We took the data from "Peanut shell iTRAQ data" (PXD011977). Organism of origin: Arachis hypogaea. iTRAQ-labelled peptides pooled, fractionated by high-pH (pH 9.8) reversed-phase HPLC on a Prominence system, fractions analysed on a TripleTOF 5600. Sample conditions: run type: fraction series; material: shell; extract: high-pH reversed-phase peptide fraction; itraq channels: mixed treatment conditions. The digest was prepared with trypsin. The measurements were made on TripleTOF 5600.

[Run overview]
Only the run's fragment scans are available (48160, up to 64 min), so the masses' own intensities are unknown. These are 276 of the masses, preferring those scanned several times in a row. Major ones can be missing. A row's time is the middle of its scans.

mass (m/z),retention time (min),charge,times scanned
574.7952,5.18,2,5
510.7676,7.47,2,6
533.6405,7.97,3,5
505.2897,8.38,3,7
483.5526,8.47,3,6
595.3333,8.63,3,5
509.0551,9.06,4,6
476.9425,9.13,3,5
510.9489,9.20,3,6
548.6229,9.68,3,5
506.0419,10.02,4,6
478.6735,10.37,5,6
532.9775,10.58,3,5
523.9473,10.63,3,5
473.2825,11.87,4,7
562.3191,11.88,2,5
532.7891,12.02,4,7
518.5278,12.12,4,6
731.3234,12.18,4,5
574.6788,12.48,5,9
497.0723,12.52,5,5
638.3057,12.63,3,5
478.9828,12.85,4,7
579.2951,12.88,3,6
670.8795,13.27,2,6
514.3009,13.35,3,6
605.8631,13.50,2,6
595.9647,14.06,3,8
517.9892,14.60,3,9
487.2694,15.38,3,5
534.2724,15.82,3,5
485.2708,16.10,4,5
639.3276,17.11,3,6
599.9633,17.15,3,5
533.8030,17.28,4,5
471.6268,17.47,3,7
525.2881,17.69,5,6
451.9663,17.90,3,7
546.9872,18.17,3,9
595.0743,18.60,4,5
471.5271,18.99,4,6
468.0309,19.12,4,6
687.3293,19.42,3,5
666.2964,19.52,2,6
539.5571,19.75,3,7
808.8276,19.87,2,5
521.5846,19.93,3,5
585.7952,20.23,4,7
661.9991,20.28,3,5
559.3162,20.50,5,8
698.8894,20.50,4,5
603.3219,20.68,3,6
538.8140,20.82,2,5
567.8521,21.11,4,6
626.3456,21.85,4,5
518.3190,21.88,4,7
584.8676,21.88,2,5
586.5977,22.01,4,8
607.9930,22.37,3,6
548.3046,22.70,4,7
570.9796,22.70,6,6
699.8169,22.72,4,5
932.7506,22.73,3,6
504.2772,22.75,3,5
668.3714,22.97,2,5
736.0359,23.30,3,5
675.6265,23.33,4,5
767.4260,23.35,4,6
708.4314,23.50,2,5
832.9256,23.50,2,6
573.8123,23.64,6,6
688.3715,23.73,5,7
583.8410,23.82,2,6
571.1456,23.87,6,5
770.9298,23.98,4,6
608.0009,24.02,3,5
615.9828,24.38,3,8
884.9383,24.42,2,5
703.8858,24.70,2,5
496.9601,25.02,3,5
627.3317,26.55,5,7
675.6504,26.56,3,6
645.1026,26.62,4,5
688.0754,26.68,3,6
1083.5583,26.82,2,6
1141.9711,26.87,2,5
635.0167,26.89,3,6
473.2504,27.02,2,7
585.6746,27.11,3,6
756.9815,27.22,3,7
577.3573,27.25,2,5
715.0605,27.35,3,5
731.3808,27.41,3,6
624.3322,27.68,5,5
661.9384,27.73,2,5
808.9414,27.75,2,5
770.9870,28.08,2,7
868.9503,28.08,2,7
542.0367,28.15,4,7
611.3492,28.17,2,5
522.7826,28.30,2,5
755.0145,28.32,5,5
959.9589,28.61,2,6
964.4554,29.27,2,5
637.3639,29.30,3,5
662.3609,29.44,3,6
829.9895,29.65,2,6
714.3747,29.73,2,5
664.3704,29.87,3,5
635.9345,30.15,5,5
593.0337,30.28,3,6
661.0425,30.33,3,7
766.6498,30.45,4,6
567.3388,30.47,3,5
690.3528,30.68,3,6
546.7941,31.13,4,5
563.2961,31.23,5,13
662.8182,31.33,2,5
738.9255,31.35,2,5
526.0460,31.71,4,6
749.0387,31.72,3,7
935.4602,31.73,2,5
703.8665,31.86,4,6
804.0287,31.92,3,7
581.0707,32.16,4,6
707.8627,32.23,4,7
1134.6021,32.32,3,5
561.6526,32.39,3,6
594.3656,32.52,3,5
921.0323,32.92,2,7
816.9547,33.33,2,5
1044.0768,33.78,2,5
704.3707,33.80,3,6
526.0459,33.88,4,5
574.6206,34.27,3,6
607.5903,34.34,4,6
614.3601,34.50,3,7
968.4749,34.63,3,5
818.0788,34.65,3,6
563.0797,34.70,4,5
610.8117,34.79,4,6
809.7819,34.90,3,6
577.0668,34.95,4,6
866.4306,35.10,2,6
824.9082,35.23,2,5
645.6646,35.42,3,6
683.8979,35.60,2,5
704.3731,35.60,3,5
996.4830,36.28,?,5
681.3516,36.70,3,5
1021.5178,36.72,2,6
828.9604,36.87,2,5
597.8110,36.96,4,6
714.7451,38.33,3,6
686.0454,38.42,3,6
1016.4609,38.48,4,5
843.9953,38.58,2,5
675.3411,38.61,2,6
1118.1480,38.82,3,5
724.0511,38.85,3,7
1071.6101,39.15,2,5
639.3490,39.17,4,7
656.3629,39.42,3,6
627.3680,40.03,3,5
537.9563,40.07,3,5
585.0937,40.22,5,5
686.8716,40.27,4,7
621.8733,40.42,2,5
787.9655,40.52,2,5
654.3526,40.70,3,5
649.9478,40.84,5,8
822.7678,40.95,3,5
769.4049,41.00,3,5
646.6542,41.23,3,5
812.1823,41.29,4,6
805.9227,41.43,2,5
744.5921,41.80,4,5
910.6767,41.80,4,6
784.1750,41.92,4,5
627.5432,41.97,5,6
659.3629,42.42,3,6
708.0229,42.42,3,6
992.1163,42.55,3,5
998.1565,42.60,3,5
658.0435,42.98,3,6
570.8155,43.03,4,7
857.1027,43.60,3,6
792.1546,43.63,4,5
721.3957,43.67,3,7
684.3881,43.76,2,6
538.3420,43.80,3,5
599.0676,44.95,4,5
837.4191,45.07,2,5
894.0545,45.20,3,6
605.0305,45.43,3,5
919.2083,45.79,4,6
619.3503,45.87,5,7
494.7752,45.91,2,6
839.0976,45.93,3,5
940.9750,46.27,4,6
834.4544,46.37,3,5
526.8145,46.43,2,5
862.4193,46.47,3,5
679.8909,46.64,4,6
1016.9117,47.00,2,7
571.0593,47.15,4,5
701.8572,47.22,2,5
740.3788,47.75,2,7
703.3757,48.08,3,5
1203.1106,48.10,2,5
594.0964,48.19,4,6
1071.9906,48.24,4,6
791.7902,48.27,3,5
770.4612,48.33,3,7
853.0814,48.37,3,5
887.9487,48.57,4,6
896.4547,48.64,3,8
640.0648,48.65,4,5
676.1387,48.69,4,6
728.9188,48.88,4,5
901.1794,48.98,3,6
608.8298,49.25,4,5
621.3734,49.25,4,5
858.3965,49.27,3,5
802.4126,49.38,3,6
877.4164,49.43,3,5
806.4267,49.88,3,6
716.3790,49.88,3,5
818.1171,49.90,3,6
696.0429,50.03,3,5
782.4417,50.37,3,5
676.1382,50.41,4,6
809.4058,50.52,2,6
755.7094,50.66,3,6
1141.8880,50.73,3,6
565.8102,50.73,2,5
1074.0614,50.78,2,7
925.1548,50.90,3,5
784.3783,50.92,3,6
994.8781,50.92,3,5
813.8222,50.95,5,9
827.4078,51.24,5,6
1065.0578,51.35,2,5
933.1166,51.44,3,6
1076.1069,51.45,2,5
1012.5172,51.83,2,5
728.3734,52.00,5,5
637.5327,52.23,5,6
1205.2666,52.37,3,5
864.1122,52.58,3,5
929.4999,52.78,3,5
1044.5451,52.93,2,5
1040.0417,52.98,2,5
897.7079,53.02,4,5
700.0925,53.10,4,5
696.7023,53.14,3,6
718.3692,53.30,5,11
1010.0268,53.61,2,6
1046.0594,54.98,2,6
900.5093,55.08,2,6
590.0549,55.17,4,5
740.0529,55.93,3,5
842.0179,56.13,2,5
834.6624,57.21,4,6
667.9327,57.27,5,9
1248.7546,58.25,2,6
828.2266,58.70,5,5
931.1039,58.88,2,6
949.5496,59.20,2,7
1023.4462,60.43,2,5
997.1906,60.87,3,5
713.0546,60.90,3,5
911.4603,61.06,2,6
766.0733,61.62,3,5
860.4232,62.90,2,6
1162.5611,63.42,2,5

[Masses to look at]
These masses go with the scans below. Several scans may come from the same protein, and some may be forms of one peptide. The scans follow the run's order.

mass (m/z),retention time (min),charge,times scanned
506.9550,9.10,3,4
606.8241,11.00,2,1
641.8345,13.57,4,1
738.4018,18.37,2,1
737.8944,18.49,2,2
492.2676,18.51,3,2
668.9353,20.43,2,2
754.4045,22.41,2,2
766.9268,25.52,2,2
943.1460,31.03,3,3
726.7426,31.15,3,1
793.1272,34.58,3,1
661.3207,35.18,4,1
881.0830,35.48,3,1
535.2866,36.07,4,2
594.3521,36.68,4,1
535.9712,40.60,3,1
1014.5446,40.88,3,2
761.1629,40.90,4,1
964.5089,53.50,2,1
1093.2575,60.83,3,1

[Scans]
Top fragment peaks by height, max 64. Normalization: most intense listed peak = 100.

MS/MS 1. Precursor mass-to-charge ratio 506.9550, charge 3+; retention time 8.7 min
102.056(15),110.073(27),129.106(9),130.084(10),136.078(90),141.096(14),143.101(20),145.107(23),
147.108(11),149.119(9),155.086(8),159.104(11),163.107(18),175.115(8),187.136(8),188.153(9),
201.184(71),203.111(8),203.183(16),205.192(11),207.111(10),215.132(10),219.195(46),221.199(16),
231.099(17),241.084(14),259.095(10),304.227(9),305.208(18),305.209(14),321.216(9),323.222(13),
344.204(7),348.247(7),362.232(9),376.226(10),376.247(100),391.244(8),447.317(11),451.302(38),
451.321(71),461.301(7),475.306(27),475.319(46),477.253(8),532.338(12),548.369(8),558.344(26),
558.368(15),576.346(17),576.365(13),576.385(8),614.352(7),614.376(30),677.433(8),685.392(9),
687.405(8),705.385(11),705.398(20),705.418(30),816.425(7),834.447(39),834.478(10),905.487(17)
Interpretation: (+304.21)-AVTEEAYK(+304.21) (almost certain, 99%)
Explained peaks: y1 451.321; y2 614.376; b1 376.247; b2 475.319; b3 576.365; b4 705.418; b5 834.447; b6 905.487; b4-H2O 687.405; b5-H2O 816.425; a2 447.317; a3 548.369; Imm-E 102.056; Imm-Y 136.078; intact tag 305.209

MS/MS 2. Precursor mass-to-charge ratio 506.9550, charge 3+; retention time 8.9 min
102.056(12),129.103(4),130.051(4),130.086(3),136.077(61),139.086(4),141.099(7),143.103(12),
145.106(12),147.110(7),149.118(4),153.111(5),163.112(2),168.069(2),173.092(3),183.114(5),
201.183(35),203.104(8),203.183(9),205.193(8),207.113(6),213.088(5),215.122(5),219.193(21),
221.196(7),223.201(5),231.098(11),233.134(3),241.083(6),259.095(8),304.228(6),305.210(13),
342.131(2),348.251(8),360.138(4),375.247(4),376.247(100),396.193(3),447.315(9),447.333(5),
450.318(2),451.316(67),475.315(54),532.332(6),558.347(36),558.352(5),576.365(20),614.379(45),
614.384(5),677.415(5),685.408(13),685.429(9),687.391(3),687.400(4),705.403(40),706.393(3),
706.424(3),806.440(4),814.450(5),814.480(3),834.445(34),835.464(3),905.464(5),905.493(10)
Same precursor as scan 1 and at about the same time. Recurring here: that scan's b1, b2, b3, b4, b5, b6, y1 and y2.
Interpretation: (+304.21)-AVTEEAYK(+304.21) (almost certain, 99%)
Explained peaks: y1 451.316; y2 614.379; y3 685.408; y4 814.450; b1 376.247; b2 475.315; b3 576.365; b4 705.403; b5 834.445; b6 905.493; b3-H2O 558.352; b4-H2O 687.400; a1 348.251; a2 447.315; int TE-CO 203.104; int TE-H2O 213.088; int TE 231.098; int TEE 360.138; Imm-E 102.056; Imm-Y 136.077; intact tag 305.210

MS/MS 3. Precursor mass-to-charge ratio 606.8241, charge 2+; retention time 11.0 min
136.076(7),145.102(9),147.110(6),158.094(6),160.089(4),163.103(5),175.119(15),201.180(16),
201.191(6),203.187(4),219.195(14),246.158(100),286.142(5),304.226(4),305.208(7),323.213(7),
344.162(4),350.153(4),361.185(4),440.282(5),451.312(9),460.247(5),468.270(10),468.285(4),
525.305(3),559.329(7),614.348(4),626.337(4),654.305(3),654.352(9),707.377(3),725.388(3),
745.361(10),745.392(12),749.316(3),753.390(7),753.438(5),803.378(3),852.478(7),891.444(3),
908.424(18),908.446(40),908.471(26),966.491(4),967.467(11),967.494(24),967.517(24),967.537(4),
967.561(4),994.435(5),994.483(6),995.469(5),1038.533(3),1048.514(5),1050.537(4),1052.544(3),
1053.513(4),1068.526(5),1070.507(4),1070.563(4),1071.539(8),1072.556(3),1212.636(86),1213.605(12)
Interpretation: (+304.21)-YGEVVDAR (almost certain, 99%)
Explained peaks: y1 175.119; y2 246.158; y3 361.185; y4 460.247; y5 559.329; y7 745.392; b1 468.270; b2 525.305; b3 654.352; b5 852.478; b6 967.494; b7 1038.533; y1-NH3 158.094; y3-NH3 344.162; a1 440.282; a3 626.337; int GEV 286.142; Imm-Y 136.076

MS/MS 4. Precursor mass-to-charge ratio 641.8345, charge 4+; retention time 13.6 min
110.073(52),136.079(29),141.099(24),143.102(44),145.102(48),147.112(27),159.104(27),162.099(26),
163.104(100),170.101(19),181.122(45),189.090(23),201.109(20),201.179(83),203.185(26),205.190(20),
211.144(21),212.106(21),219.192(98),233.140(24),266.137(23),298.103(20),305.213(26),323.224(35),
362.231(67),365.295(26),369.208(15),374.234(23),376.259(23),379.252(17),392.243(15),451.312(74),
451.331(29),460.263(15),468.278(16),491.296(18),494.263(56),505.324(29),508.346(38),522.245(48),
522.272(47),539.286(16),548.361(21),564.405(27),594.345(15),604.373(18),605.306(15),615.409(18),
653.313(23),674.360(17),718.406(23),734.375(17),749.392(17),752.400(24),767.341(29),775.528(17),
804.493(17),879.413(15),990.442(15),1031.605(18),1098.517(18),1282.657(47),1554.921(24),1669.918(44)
Interpretation: (+304.21)-GC(+57.02)MNQPILC(+57.02)HQQTQIK(+304.21) (highly likely, 90%)
Explained peaks: y1 451.312; y2 564.405; y11 1669.918; b1 362.231; b2 522.272; b3 653.313; b4 767.341; y6-H2O 1031.605; a2 494.263; precursor^2+ 1282.657; Imm-H 110.073

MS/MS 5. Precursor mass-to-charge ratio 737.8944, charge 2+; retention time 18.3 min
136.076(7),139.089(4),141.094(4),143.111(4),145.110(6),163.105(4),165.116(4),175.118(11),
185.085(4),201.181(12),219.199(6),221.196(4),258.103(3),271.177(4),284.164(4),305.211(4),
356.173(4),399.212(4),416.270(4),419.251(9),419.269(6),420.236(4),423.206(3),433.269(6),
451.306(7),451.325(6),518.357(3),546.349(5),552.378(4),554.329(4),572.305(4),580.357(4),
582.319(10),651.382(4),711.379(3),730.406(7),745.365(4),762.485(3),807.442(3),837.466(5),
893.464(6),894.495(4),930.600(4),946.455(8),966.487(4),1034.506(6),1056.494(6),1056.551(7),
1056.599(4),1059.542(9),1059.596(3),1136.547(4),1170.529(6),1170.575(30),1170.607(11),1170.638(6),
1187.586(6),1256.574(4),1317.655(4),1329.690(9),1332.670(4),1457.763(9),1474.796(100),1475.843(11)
Interpretation: (+304.21)-NYYSNLQIR (almost certain, 99%)
Explained peaks: y1 175.118; y6 730.406; y8 1056.551; b1 419.251; b2 582.319; b5 946.455; b6 1059.542; b7 1187.586; y2-NH3 271.177; b7-NH3 1170.575; a2 554.329; precursor 1474.796; Imm-Y 136.076; intact tag 305.211

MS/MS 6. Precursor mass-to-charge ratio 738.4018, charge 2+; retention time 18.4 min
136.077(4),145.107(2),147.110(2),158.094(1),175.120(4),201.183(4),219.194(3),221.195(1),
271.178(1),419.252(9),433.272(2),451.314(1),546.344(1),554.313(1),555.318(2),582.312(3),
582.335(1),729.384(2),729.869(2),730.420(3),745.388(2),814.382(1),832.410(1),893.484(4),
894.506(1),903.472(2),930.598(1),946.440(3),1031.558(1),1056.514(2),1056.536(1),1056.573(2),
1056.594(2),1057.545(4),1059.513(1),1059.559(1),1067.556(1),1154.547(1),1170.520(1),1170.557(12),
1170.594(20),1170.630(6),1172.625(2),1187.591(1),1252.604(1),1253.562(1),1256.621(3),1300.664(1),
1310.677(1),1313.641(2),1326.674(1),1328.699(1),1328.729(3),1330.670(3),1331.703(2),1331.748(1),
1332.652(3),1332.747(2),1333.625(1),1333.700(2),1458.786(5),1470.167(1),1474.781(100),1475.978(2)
Interpretation: (+304.21)-NYYSNLQIR isolated at M+1 (almost certain, 99%)
Explained peaks: y1 175.120; y6 730.420; y7 893.484; y8 1056.536; b1 419.252; b2 582.312; b3 745.388; b4 832.410; b5 946.440; b6 1059.559; b7 1187.591; b8 1300.664; y1-NH3 158.094; y2-NH3 271.178; b7-NH3 1170.557; a2 554.313; precursor-NH3^2+ 729.384; precursor 1474.781; Imm-Y 136.077; a2 iso1 555.318; y8 iso1 1057.545

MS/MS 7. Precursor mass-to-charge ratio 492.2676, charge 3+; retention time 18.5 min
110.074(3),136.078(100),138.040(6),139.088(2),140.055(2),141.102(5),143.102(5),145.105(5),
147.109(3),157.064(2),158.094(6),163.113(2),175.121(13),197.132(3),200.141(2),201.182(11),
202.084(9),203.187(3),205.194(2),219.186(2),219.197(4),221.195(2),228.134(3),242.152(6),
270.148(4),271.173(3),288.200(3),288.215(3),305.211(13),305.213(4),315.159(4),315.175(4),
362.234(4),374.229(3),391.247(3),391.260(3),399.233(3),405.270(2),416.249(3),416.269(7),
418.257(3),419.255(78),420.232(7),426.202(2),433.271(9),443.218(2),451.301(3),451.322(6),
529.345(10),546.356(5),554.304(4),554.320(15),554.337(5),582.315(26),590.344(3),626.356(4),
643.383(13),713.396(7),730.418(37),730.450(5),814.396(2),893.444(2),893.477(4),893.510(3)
Same neutral mass as scan 5, in a different charge state and at about the same time. Recurring here: scan 5's b1, b2, y1 and y6.
Interpretation: (+304.21)-NYYSNLQIR (almost certain, 99%)
Explained peaks: y1 175.121; y2 288.200; y3 416.269; y4 529.345; y5 643.383; y6 730.418; y7 893.477; b1 419.255; b2 582.315; y1-NH3 158.094; y2-NH3 271.173; y3-NH3 399.233; y5-NH3 626.356; y6-NH3 713.396; b4-H2O 814.396; a1 391.260; a2 554.320; int NL 228.134; Imm-Y 136.078; intact tag 305.211

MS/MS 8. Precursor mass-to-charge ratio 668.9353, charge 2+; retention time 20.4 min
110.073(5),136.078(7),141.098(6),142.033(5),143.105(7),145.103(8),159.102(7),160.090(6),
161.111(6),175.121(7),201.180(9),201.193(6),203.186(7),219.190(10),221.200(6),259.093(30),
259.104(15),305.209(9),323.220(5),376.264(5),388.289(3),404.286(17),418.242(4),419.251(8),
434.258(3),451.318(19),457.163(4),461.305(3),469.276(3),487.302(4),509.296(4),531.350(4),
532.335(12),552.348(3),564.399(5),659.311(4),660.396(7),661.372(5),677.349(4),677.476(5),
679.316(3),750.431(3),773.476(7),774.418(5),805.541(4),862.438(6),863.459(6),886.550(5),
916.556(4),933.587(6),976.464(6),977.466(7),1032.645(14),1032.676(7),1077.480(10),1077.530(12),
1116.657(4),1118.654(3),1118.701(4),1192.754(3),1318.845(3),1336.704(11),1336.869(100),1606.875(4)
Interpretation: (+304.21)-GGIQIIK(+304.21) (highly likely, 90%)
Explained peaks: y1 451.318; y2 564.399; y3 677.476; y4 805.541; b2 419.251; b3 532.335; b4 660.396; b5 773.476; b6 886.550; precursor 1336.869; intact tag 305.209

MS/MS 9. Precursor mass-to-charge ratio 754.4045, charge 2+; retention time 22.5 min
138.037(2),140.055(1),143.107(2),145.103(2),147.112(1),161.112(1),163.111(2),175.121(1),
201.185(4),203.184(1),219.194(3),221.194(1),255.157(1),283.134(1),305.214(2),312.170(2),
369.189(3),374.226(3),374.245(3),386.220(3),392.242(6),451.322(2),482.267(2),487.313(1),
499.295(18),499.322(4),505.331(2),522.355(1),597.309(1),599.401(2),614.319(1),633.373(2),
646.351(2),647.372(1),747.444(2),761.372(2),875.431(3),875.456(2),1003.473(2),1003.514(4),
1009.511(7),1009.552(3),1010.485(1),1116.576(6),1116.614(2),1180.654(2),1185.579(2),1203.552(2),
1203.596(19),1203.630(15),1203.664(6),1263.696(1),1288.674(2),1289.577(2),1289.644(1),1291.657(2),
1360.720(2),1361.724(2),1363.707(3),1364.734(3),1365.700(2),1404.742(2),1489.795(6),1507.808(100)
Interpretation: (+304.21)-SLQNFDIGGPR (almost certain, 99%)
Explained peaks: y1 175.121; y4 386.220; y5 499.295; y6 614.319; y8 875.431; y9 1003.514; y10 1116.576; b1 392.242; b2 505.331; b4 747.444; b6 1009.511; y3-NH3 312.170; y4-NH3 369.189; y5-NH3 482.267; y6-NH3 597.309; b2-H2O 487.313; precursor 1507.808; intact tag 305.214

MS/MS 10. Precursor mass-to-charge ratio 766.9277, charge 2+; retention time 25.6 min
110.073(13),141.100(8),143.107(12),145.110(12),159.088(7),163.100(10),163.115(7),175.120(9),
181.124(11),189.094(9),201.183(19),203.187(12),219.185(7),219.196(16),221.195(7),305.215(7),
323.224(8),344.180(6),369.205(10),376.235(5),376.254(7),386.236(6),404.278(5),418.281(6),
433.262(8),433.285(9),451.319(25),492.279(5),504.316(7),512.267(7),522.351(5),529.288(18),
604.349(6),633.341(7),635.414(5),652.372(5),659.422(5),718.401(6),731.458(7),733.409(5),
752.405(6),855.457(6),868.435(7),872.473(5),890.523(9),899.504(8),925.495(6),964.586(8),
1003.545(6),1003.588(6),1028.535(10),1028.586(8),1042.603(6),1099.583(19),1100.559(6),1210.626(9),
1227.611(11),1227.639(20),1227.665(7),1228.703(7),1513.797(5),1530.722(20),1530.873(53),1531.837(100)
Interpretation: (+304.21)-QAELSGIPAWR isolated at M+1 (more likely than not, 65%)
Explained peaks: y1 175.120; y4 529.288; y8 899.504; y9 1028.535; y10 1099.583; b2 504.316; b3 633.341; b7 1003.588; y4-NH3 512.267; b6-H2O 872.473

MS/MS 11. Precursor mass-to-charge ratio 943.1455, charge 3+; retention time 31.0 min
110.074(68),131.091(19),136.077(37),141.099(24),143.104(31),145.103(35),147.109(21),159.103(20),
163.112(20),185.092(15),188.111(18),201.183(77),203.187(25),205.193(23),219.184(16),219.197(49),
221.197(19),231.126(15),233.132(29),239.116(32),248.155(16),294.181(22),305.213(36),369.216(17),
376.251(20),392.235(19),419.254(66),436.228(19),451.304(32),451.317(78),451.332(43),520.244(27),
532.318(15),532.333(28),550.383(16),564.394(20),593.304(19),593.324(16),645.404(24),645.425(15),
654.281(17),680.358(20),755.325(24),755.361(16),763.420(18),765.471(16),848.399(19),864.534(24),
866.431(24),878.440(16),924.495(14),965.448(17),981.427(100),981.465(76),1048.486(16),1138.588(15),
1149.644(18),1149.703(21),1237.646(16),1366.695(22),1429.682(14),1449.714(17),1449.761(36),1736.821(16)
Interpretation: THTQDATPLTLGQEFSGYTTQVK(+304.21) (about even, 60%)
Explained peaks: y1 451.317; y2 550.383; b2 239.116; b6 654.281; b7 755.325; b10-H2O 1048.486; b18-H2O^2+ 965.448; Imm-H 110.074; Imm-Y 136.077; intact tag 305.213

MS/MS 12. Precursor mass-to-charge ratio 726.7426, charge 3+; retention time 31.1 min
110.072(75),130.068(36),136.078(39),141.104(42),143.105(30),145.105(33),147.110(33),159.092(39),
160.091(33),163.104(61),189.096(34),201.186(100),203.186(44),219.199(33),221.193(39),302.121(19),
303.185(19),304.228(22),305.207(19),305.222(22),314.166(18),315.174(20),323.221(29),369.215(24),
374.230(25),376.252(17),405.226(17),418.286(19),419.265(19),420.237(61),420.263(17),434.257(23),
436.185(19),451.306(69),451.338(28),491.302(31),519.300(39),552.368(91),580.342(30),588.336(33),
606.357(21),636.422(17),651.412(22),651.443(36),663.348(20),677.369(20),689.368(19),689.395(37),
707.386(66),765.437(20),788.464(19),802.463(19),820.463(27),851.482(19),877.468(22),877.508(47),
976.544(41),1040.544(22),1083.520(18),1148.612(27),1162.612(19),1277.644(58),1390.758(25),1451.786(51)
Interpretation: (+304.21)-DVSTIGVWDLHVTK(+304.21) (almost certain, 99%)
Explained peaks: y2 552.368; y3 651.443; b1 420.237; b2 519.300; b4 707.386; b5 820.463; b6 877.508; b7 976.544; b9 1277.644; b10 1390.758; b3-H2O 588.336; b4-H2O 689.368; b5-H2O 802.463; Imm-H 110.072; Imm-W 159.092

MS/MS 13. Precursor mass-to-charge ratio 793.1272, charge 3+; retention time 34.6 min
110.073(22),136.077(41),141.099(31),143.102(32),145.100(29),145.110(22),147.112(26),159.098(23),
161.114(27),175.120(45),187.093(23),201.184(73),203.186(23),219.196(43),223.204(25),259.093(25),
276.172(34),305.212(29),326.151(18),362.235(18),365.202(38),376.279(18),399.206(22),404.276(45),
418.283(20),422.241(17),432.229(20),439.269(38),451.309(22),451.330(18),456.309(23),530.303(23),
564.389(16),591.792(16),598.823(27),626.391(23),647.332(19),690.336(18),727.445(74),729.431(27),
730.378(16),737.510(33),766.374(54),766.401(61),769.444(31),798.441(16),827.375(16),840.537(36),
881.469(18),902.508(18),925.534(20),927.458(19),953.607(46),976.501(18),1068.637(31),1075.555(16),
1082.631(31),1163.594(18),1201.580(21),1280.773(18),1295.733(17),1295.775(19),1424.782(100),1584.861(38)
Interpretation: (+304.21)-K(+304.21)TEDNLDILTGLPAIR (almost certain, 99%)
Explained peaks: y1 175.120; y6 626.391; y7 727.445; y8 840.537; y9 953.607; y10 1068.637; y12 1295.775; b1 737.510; b4 1082.631; b7 1424.782; b8^2+ 769.444; y4-NH3 439.269; intact tag 305.212

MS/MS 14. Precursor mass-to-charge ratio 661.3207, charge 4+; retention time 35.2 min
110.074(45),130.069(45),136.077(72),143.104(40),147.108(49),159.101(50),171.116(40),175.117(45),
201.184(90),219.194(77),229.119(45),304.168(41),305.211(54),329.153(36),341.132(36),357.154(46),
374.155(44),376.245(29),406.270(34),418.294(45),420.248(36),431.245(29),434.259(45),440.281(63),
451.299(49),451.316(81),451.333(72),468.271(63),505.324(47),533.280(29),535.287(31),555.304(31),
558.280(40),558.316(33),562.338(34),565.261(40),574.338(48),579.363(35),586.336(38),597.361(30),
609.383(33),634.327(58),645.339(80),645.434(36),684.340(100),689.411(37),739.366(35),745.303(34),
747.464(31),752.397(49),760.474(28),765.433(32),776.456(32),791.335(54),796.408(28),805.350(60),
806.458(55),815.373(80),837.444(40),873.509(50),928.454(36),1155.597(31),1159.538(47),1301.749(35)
Interpretation: (+304.21)-YSEMIINPETPAWC(+57.02)SPTGQR isolated at M+1 (highly likely, 90%)
Explained peaks: y1 175.117; y6 645.339; y7 805.350; y10 1159.538; b1 468.271; b2 555.304; b3 684.340; b4 815.373; b5 928.454; b7 1155.597; a1 440.281; Imm-Y 136.077; intact tag 305.211

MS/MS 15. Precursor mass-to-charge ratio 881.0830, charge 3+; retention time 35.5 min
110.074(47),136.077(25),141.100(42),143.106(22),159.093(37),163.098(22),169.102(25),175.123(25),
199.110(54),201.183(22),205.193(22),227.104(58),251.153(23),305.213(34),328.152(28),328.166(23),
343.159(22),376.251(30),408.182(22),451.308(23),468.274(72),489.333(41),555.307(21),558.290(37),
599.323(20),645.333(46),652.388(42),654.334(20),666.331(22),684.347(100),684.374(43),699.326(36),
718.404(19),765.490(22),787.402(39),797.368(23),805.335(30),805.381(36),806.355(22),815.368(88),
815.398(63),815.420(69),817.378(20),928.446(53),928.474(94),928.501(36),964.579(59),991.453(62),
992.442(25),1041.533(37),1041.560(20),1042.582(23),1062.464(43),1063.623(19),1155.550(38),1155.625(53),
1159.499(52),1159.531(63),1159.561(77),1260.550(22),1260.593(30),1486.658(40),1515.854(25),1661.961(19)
Interpretation: (+304.21)-YSEMIINPETPAWC(+57.02)SPTGQR (almost certain, 99%)
Explained peaks: y5 558.290; y6 645.333; y8 991.453; y9 1062.464; y10 1159.531; y11 1260.593; y13 1486.658; b1 468.274; b2 555.307; b3 684.347; b4 815.398; b5 928.474; b6 1041.560; b7 1155.625; b3-H2O 666.331; b4-H2O 797.368; int PET 328.152; int SPTG 343.159; Imm-Y 136.077; Imm-W 159.093; intact tag 305.213

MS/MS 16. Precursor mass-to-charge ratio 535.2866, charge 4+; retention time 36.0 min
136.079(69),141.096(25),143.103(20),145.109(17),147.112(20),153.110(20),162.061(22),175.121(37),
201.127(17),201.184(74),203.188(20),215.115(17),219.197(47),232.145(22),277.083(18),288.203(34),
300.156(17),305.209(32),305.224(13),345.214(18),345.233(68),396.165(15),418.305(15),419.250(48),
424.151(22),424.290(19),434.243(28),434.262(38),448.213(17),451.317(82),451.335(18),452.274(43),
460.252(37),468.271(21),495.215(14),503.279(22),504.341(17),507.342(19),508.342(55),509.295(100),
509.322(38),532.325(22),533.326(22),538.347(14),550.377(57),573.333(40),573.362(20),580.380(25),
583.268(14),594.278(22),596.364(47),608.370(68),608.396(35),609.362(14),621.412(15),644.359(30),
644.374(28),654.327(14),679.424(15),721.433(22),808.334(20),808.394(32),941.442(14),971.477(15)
Interpretation: (+304.21)-EC(+57.02)VDYVGNYLLGK(+304.21) (highly likely, 90%)
Explained peaks: y1 451.317; y2 508.342; y3 621.412; b1 434.262; b2 594.278; b4 808.394

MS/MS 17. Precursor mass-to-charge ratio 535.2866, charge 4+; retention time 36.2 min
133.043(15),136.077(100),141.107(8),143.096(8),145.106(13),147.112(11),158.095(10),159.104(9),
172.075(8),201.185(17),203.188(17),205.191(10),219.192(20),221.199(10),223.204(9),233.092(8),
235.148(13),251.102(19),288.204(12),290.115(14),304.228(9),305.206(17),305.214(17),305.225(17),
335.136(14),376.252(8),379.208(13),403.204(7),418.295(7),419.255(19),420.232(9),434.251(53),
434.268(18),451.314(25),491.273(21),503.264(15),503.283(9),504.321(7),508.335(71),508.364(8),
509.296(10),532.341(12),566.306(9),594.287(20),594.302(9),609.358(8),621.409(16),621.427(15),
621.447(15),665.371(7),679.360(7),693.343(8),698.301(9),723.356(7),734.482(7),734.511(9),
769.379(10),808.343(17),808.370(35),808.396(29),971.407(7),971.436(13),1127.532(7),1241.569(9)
Same precursor as scan 16 and at about the same time. Shared peaks include that scan's b1, b2, y1, y2 and y3.
Interpretation: (+304.21)-EC(+57.02)VDYVGNYLLGK(+304.21) (almost certain, 99%)
Explained peaks: y1 451.314; y2 508.335; y3 621.427; y4 734.511; b1 434.251; b2 594.287; b3 693.343; b4 808.370; b5 971.436; b7 1127.532; b8 1241.569; a3 665.371; Imm-C(cam) 133.043; Imm-Y 136.077

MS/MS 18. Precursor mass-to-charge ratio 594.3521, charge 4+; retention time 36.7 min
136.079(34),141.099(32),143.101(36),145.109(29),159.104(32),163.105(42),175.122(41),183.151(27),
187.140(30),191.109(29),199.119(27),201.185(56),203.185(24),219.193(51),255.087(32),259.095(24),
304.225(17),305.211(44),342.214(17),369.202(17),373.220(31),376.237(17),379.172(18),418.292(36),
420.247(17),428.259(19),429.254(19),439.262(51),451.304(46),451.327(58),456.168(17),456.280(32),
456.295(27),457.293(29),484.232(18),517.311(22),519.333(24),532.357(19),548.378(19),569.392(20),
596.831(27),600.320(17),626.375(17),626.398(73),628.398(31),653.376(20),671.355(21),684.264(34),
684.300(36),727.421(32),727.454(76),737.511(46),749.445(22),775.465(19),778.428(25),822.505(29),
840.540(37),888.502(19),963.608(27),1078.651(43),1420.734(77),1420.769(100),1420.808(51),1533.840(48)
Interpretation: (+304.21)-K(+304.21)PEDNLDILTGLPAIR isolated at M+1 (almost certain, 99%)
Explained peaks: y1 175.122; y4 456.295; y6 626.398; y7 727.454; y8 840.540; b1 737.511; b3 963.608; b4 1078.651; b5^2+ 596.831; b6^2+ 653.376; b7 1420.808; y3-NH3 342.214; y4-NH3 439.262; y8-H2O 822.505

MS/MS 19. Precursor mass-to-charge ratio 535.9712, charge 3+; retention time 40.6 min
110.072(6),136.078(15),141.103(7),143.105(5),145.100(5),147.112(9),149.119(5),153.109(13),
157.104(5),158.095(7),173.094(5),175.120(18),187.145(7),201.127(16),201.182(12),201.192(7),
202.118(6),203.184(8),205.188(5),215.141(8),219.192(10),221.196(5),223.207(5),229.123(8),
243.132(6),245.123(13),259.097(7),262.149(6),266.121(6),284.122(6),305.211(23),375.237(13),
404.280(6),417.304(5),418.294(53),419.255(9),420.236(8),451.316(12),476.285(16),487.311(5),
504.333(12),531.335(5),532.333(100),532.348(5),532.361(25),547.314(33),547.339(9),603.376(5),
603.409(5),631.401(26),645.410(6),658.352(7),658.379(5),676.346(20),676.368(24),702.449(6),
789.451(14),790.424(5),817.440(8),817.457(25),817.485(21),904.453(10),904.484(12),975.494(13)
Interpretation: (+304.21)-LNVADIEATLSR (almost certain, 99%)
Explained peaks: y1 175.120; y2 262.149; y3 375.237; y4 476.285; y5 547.314; y6 676.368; y7 789.451; y8 904.484; y9 975.494; b1 418.294; b2 532.333; b3 631.401; b4 702.449; b5 817.485; y1-NH3 158.095; y2-NH3 245.123; y6-H2O 658.352; a3 603.409; int AT 173.094; int TL-CO 187.145; int TL 215.141

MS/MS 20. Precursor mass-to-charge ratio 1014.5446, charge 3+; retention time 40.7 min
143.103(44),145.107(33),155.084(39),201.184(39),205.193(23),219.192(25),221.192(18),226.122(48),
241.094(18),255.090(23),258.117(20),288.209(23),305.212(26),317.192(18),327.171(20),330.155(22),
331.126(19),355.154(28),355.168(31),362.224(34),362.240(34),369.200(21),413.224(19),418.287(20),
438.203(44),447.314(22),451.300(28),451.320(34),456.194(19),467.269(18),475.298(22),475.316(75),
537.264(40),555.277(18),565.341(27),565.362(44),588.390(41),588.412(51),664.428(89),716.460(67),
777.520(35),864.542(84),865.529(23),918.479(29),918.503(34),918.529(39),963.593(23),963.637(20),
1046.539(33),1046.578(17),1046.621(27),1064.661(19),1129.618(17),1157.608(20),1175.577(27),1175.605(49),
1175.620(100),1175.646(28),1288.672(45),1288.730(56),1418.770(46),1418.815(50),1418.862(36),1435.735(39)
Interpretation: (+304.21)-GLLQSDQELFSTPGAETVSIVNK(+304.21) (almost certain, 99%)
Explained peaks: y1 451.320; y2 565.362; y3 664.428; y4 777.520; y5 864.542; y7 1064.661; y11 1418.815; b1 362.240; b2 475.316; b3 588.412; b4 716.460; b6 918.529; b7 1046.578; b8 1175.620; b9 1288.730; b8-H2O 1157.608; b10-NH3 1418.770; int QSD 331.126; int PGAETV 555.277; intact tag 305.212

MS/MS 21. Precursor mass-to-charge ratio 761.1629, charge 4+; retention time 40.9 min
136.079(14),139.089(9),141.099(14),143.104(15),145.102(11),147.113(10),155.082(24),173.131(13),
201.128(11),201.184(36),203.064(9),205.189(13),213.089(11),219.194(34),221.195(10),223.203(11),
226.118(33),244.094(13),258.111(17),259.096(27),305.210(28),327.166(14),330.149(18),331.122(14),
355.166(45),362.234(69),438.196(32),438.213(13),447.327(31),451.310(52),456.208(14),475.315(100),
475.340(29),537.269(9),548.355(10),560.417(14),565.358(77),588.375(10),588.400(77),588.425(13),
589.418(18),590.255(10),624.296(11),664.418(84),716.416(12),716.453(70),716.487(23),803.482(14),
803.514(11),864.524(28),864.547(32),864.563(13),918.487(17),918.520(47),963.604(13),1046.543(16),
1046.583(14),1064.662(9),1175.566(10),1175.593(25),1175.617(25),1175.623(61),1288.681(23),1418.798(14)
The same neutral mass as scan 20, in a different charge state and at about the same time. Recurring here: scan 20's b7, b8, y1, y2, y3, y5, y7 and y11.
Interpretation: (+304.21)-GLLQSDQELFSTPGAETVSIVNK(+304.21) (almost certain, 99%)
Explained peaks: y1 451.310; y2 565.358; y3 664.418; y5 864.547; y6 963.604; y7 1064.662; y11 1418.798; b1 362.234; b2 475.315; b3 588.400; b4 716.453; b5 803.482; b6 918.520; b7 1046.583; b8 1175.623; b9 1288.681; a2 447.327; a3 560.417; int PG 155.082; int SD 203.064; int PGA 226.118; int TPGA 327.166; int QSD 331.122; int PGAET 456.208; intact tag 305.210

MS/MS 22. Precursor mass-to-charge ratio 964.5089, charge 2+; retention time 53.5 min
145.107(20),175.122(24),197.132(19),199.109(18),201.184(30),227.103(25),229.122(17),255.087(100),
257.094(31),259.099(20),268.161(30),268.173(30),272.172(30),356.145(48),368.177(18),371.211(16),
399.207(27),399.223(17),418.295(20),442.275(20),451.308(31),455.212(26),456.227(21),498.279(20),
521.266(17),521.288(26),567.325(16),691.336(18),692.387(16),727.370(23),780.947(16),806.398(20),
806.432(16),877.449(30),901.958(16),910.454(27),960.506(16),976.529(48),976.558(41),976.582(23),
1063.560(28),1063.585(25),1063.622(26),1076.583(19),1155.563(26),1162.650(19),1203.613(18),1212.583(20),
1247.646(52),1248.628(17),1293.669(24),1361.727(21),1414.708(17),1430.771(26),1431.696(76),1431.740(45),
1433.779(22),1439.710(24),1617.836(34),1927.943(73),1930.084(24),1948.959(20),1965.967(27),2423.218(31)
Interpretation: unassigned

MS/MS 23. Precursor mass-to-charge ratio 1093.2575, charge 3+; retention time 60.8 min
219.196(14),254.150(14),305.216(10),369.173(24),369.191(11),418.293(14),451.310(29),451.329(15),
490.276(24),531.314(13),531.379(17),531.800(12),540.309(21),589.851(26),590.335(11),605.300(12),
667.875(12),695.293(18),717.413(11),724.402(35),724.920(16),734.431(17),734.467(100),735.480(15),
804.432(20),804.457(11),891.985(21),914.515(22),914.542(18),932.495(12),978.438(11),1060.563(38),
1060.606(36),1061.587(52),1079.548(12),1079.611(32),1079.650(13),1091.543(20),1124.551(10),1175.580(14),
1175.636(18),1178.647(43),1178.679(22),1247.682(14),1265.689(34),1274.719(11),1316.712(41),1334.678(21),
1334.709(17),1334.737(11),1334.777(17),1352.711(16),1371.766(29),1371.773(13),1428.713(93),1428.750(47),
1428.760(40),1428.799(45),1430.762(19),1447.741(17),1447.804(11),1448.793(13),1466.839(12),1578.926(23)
Interpretation: (+304.21)-LLADQSFVSSILASLPGVDPNDPSVK(+304.21) (highly likely, 90%)
Explained peaks: y1 451.310; y4 734.467; y7 1060.606; y8 1175.636; y11 1428.760; y25^2+ 1430.762; b1 418.293; b2 531.379; b7 1079.611; b8 1178.679; b9 1265.689; b10 1352.711; b12 1578.926; b6-H2O 914.515; b7-H2O 1061.587; b9-H2O 1247.682; b10-H2O 1334.737; b11-H2O 1447.804; b11-NH3 1448.793; int PGV 254.150; int PGVD 369.173

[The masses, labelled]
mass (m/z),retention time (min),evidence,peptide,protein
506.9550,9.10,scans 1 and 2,(+304.21)-AVTEEAYK(+304.21),Stem 28 kDa glycoprotein (A0A444XCQ6)
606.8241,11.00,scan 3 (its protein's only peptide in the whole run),(+304.21)-YGEVVDAR,RRM domain-containing protein (A0A445EJK4) (rests on one peptide)
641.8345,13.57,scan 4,(+304.21)-GC(+57.02)MNQPILC(+57.02)HQQTQIK(+304.21),DUF7705 domain-containing protein (A0A445BLP2)
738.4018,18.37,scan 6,(+304.21)-NYYSNLQIR isolated at M+1,Peroxidase (A0A444ZDN9)
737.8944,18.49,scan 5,(+304.21)-NYYSNLQIR,Peroxidase (A0A444ZDN9)
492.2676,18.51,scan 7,(+304.21)-NYYSNLQIR,Peroxidase (A0A444ZDN9)
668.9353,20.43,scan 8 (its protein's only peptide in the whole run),(+304.21)-GGIQIIK(+304.21),Protein PHLOEM PROTEIN 2-LIKE A9-like (A0A445AK25) (rests on one peptide)
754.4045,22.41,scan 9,(+304.21)-SLQNFDIGGPR,fumarate hydratase (A0A445ARD2)
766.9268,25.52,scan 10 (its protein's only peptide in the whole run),(+304.21)-QAELSGIPAWR isolated at M+1 (uncertain),"Pterin-binding domain-containing protein (A0A445CI71), if the peptide is right (rests on one peptide)"
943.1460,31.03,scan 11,THTQDATPLTLGQEFSGYTTQVK(+304.21) (uncertain),"fumarate hydratase (A0A445ARD2), if the peptide is right"
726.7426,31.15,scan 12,(+304.21)-DVSTIGVWDLHVTK(+304.21),CCT-theta (A0A445B155)
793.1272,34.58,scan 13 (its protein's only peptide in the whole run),(+304.21)-K(+304.21)TEDNLDILTGLPAIR,a variant or close relative of Pterin-binding domain-containing protein (A0A445CI71) (rests on one peptide)
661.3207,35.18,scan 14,(+304.21)-YSEMIINPETPAWC(+57.02)SPTGQR isolated at M+1,DUF7705 domain-containing protein (A0A445BLP2)
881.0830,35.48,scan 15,(+304.21)-YSEMIINPETPAWC(+57.02)SPTGQR,DUF7705 domain-containing protein (A0A445BLP2)
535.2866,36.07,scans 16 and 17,(+304.21)-EC(+57.02)VDYVGNYLLGK(+304.21),Stem 28 kDa glycoprotein (A0A444XCQ6)
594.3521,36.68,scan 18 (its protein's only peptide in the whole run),(+304.21)-K(+304.21)PEDNLDILTGLPAIR isolated at M+1,Pterin-binding domain-containing protein (A0A445CI71) (rests on one peptide)
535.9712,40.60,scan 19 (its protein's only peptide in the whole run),(+304.21)-LNVADIEATLSR,J domain-containing protein (A0A444YVX1) (rests on one peptide)
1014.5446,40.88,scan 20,(+304.21)-GLLQSDQELFSTPGAETVSIVNK(+304.21),Peroxidase (A0A444ZDN9)
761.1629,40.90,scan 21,(+304.21)-GLLQSDQELFSTPGAETVSIVNK(+304.21),Peroxidase (A0A444ZDN9)
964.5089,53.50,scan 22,unknown,-
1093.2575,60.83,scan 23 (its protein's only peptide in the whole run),(+304.21)-LLADQSFVSSILASLPGVDPNDPSVK(+304.21),26S proteasome non-ATPase regulatory subunit 4 homolog (A0A445EUE2) (rests on one peptide)

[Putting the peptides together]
- Scans 1, 2, 16 and 17: 2 peptides of Stem 28 kDa glycoprotein (Ahy_B09g095017, A0A444XCQ6). These scans cover residues 76-88 and 96-103 of its 268 residues.
- Scans 4, 14 and 15: 2 peptides of DUF7705 domain-containing protein (Ahy_A09g045151, A0A445BLP2). These scans cover residues 175-190 and 325-344 of its 499 residues.
- Scans 5, 6, 7, 20 and 21: 2 peptides of Peroxidase (Ahy_B04g069825, A0A444ZDN9). These scans cover residues 218-226 and 228-250 of its 338 residues.
- Scans 13 and 18: 2 peptides of Pterin-binding domain-containing protein (Ahy_A07g037254, A0A445CI71) or of its close relatives. Scan 10 may belong here too.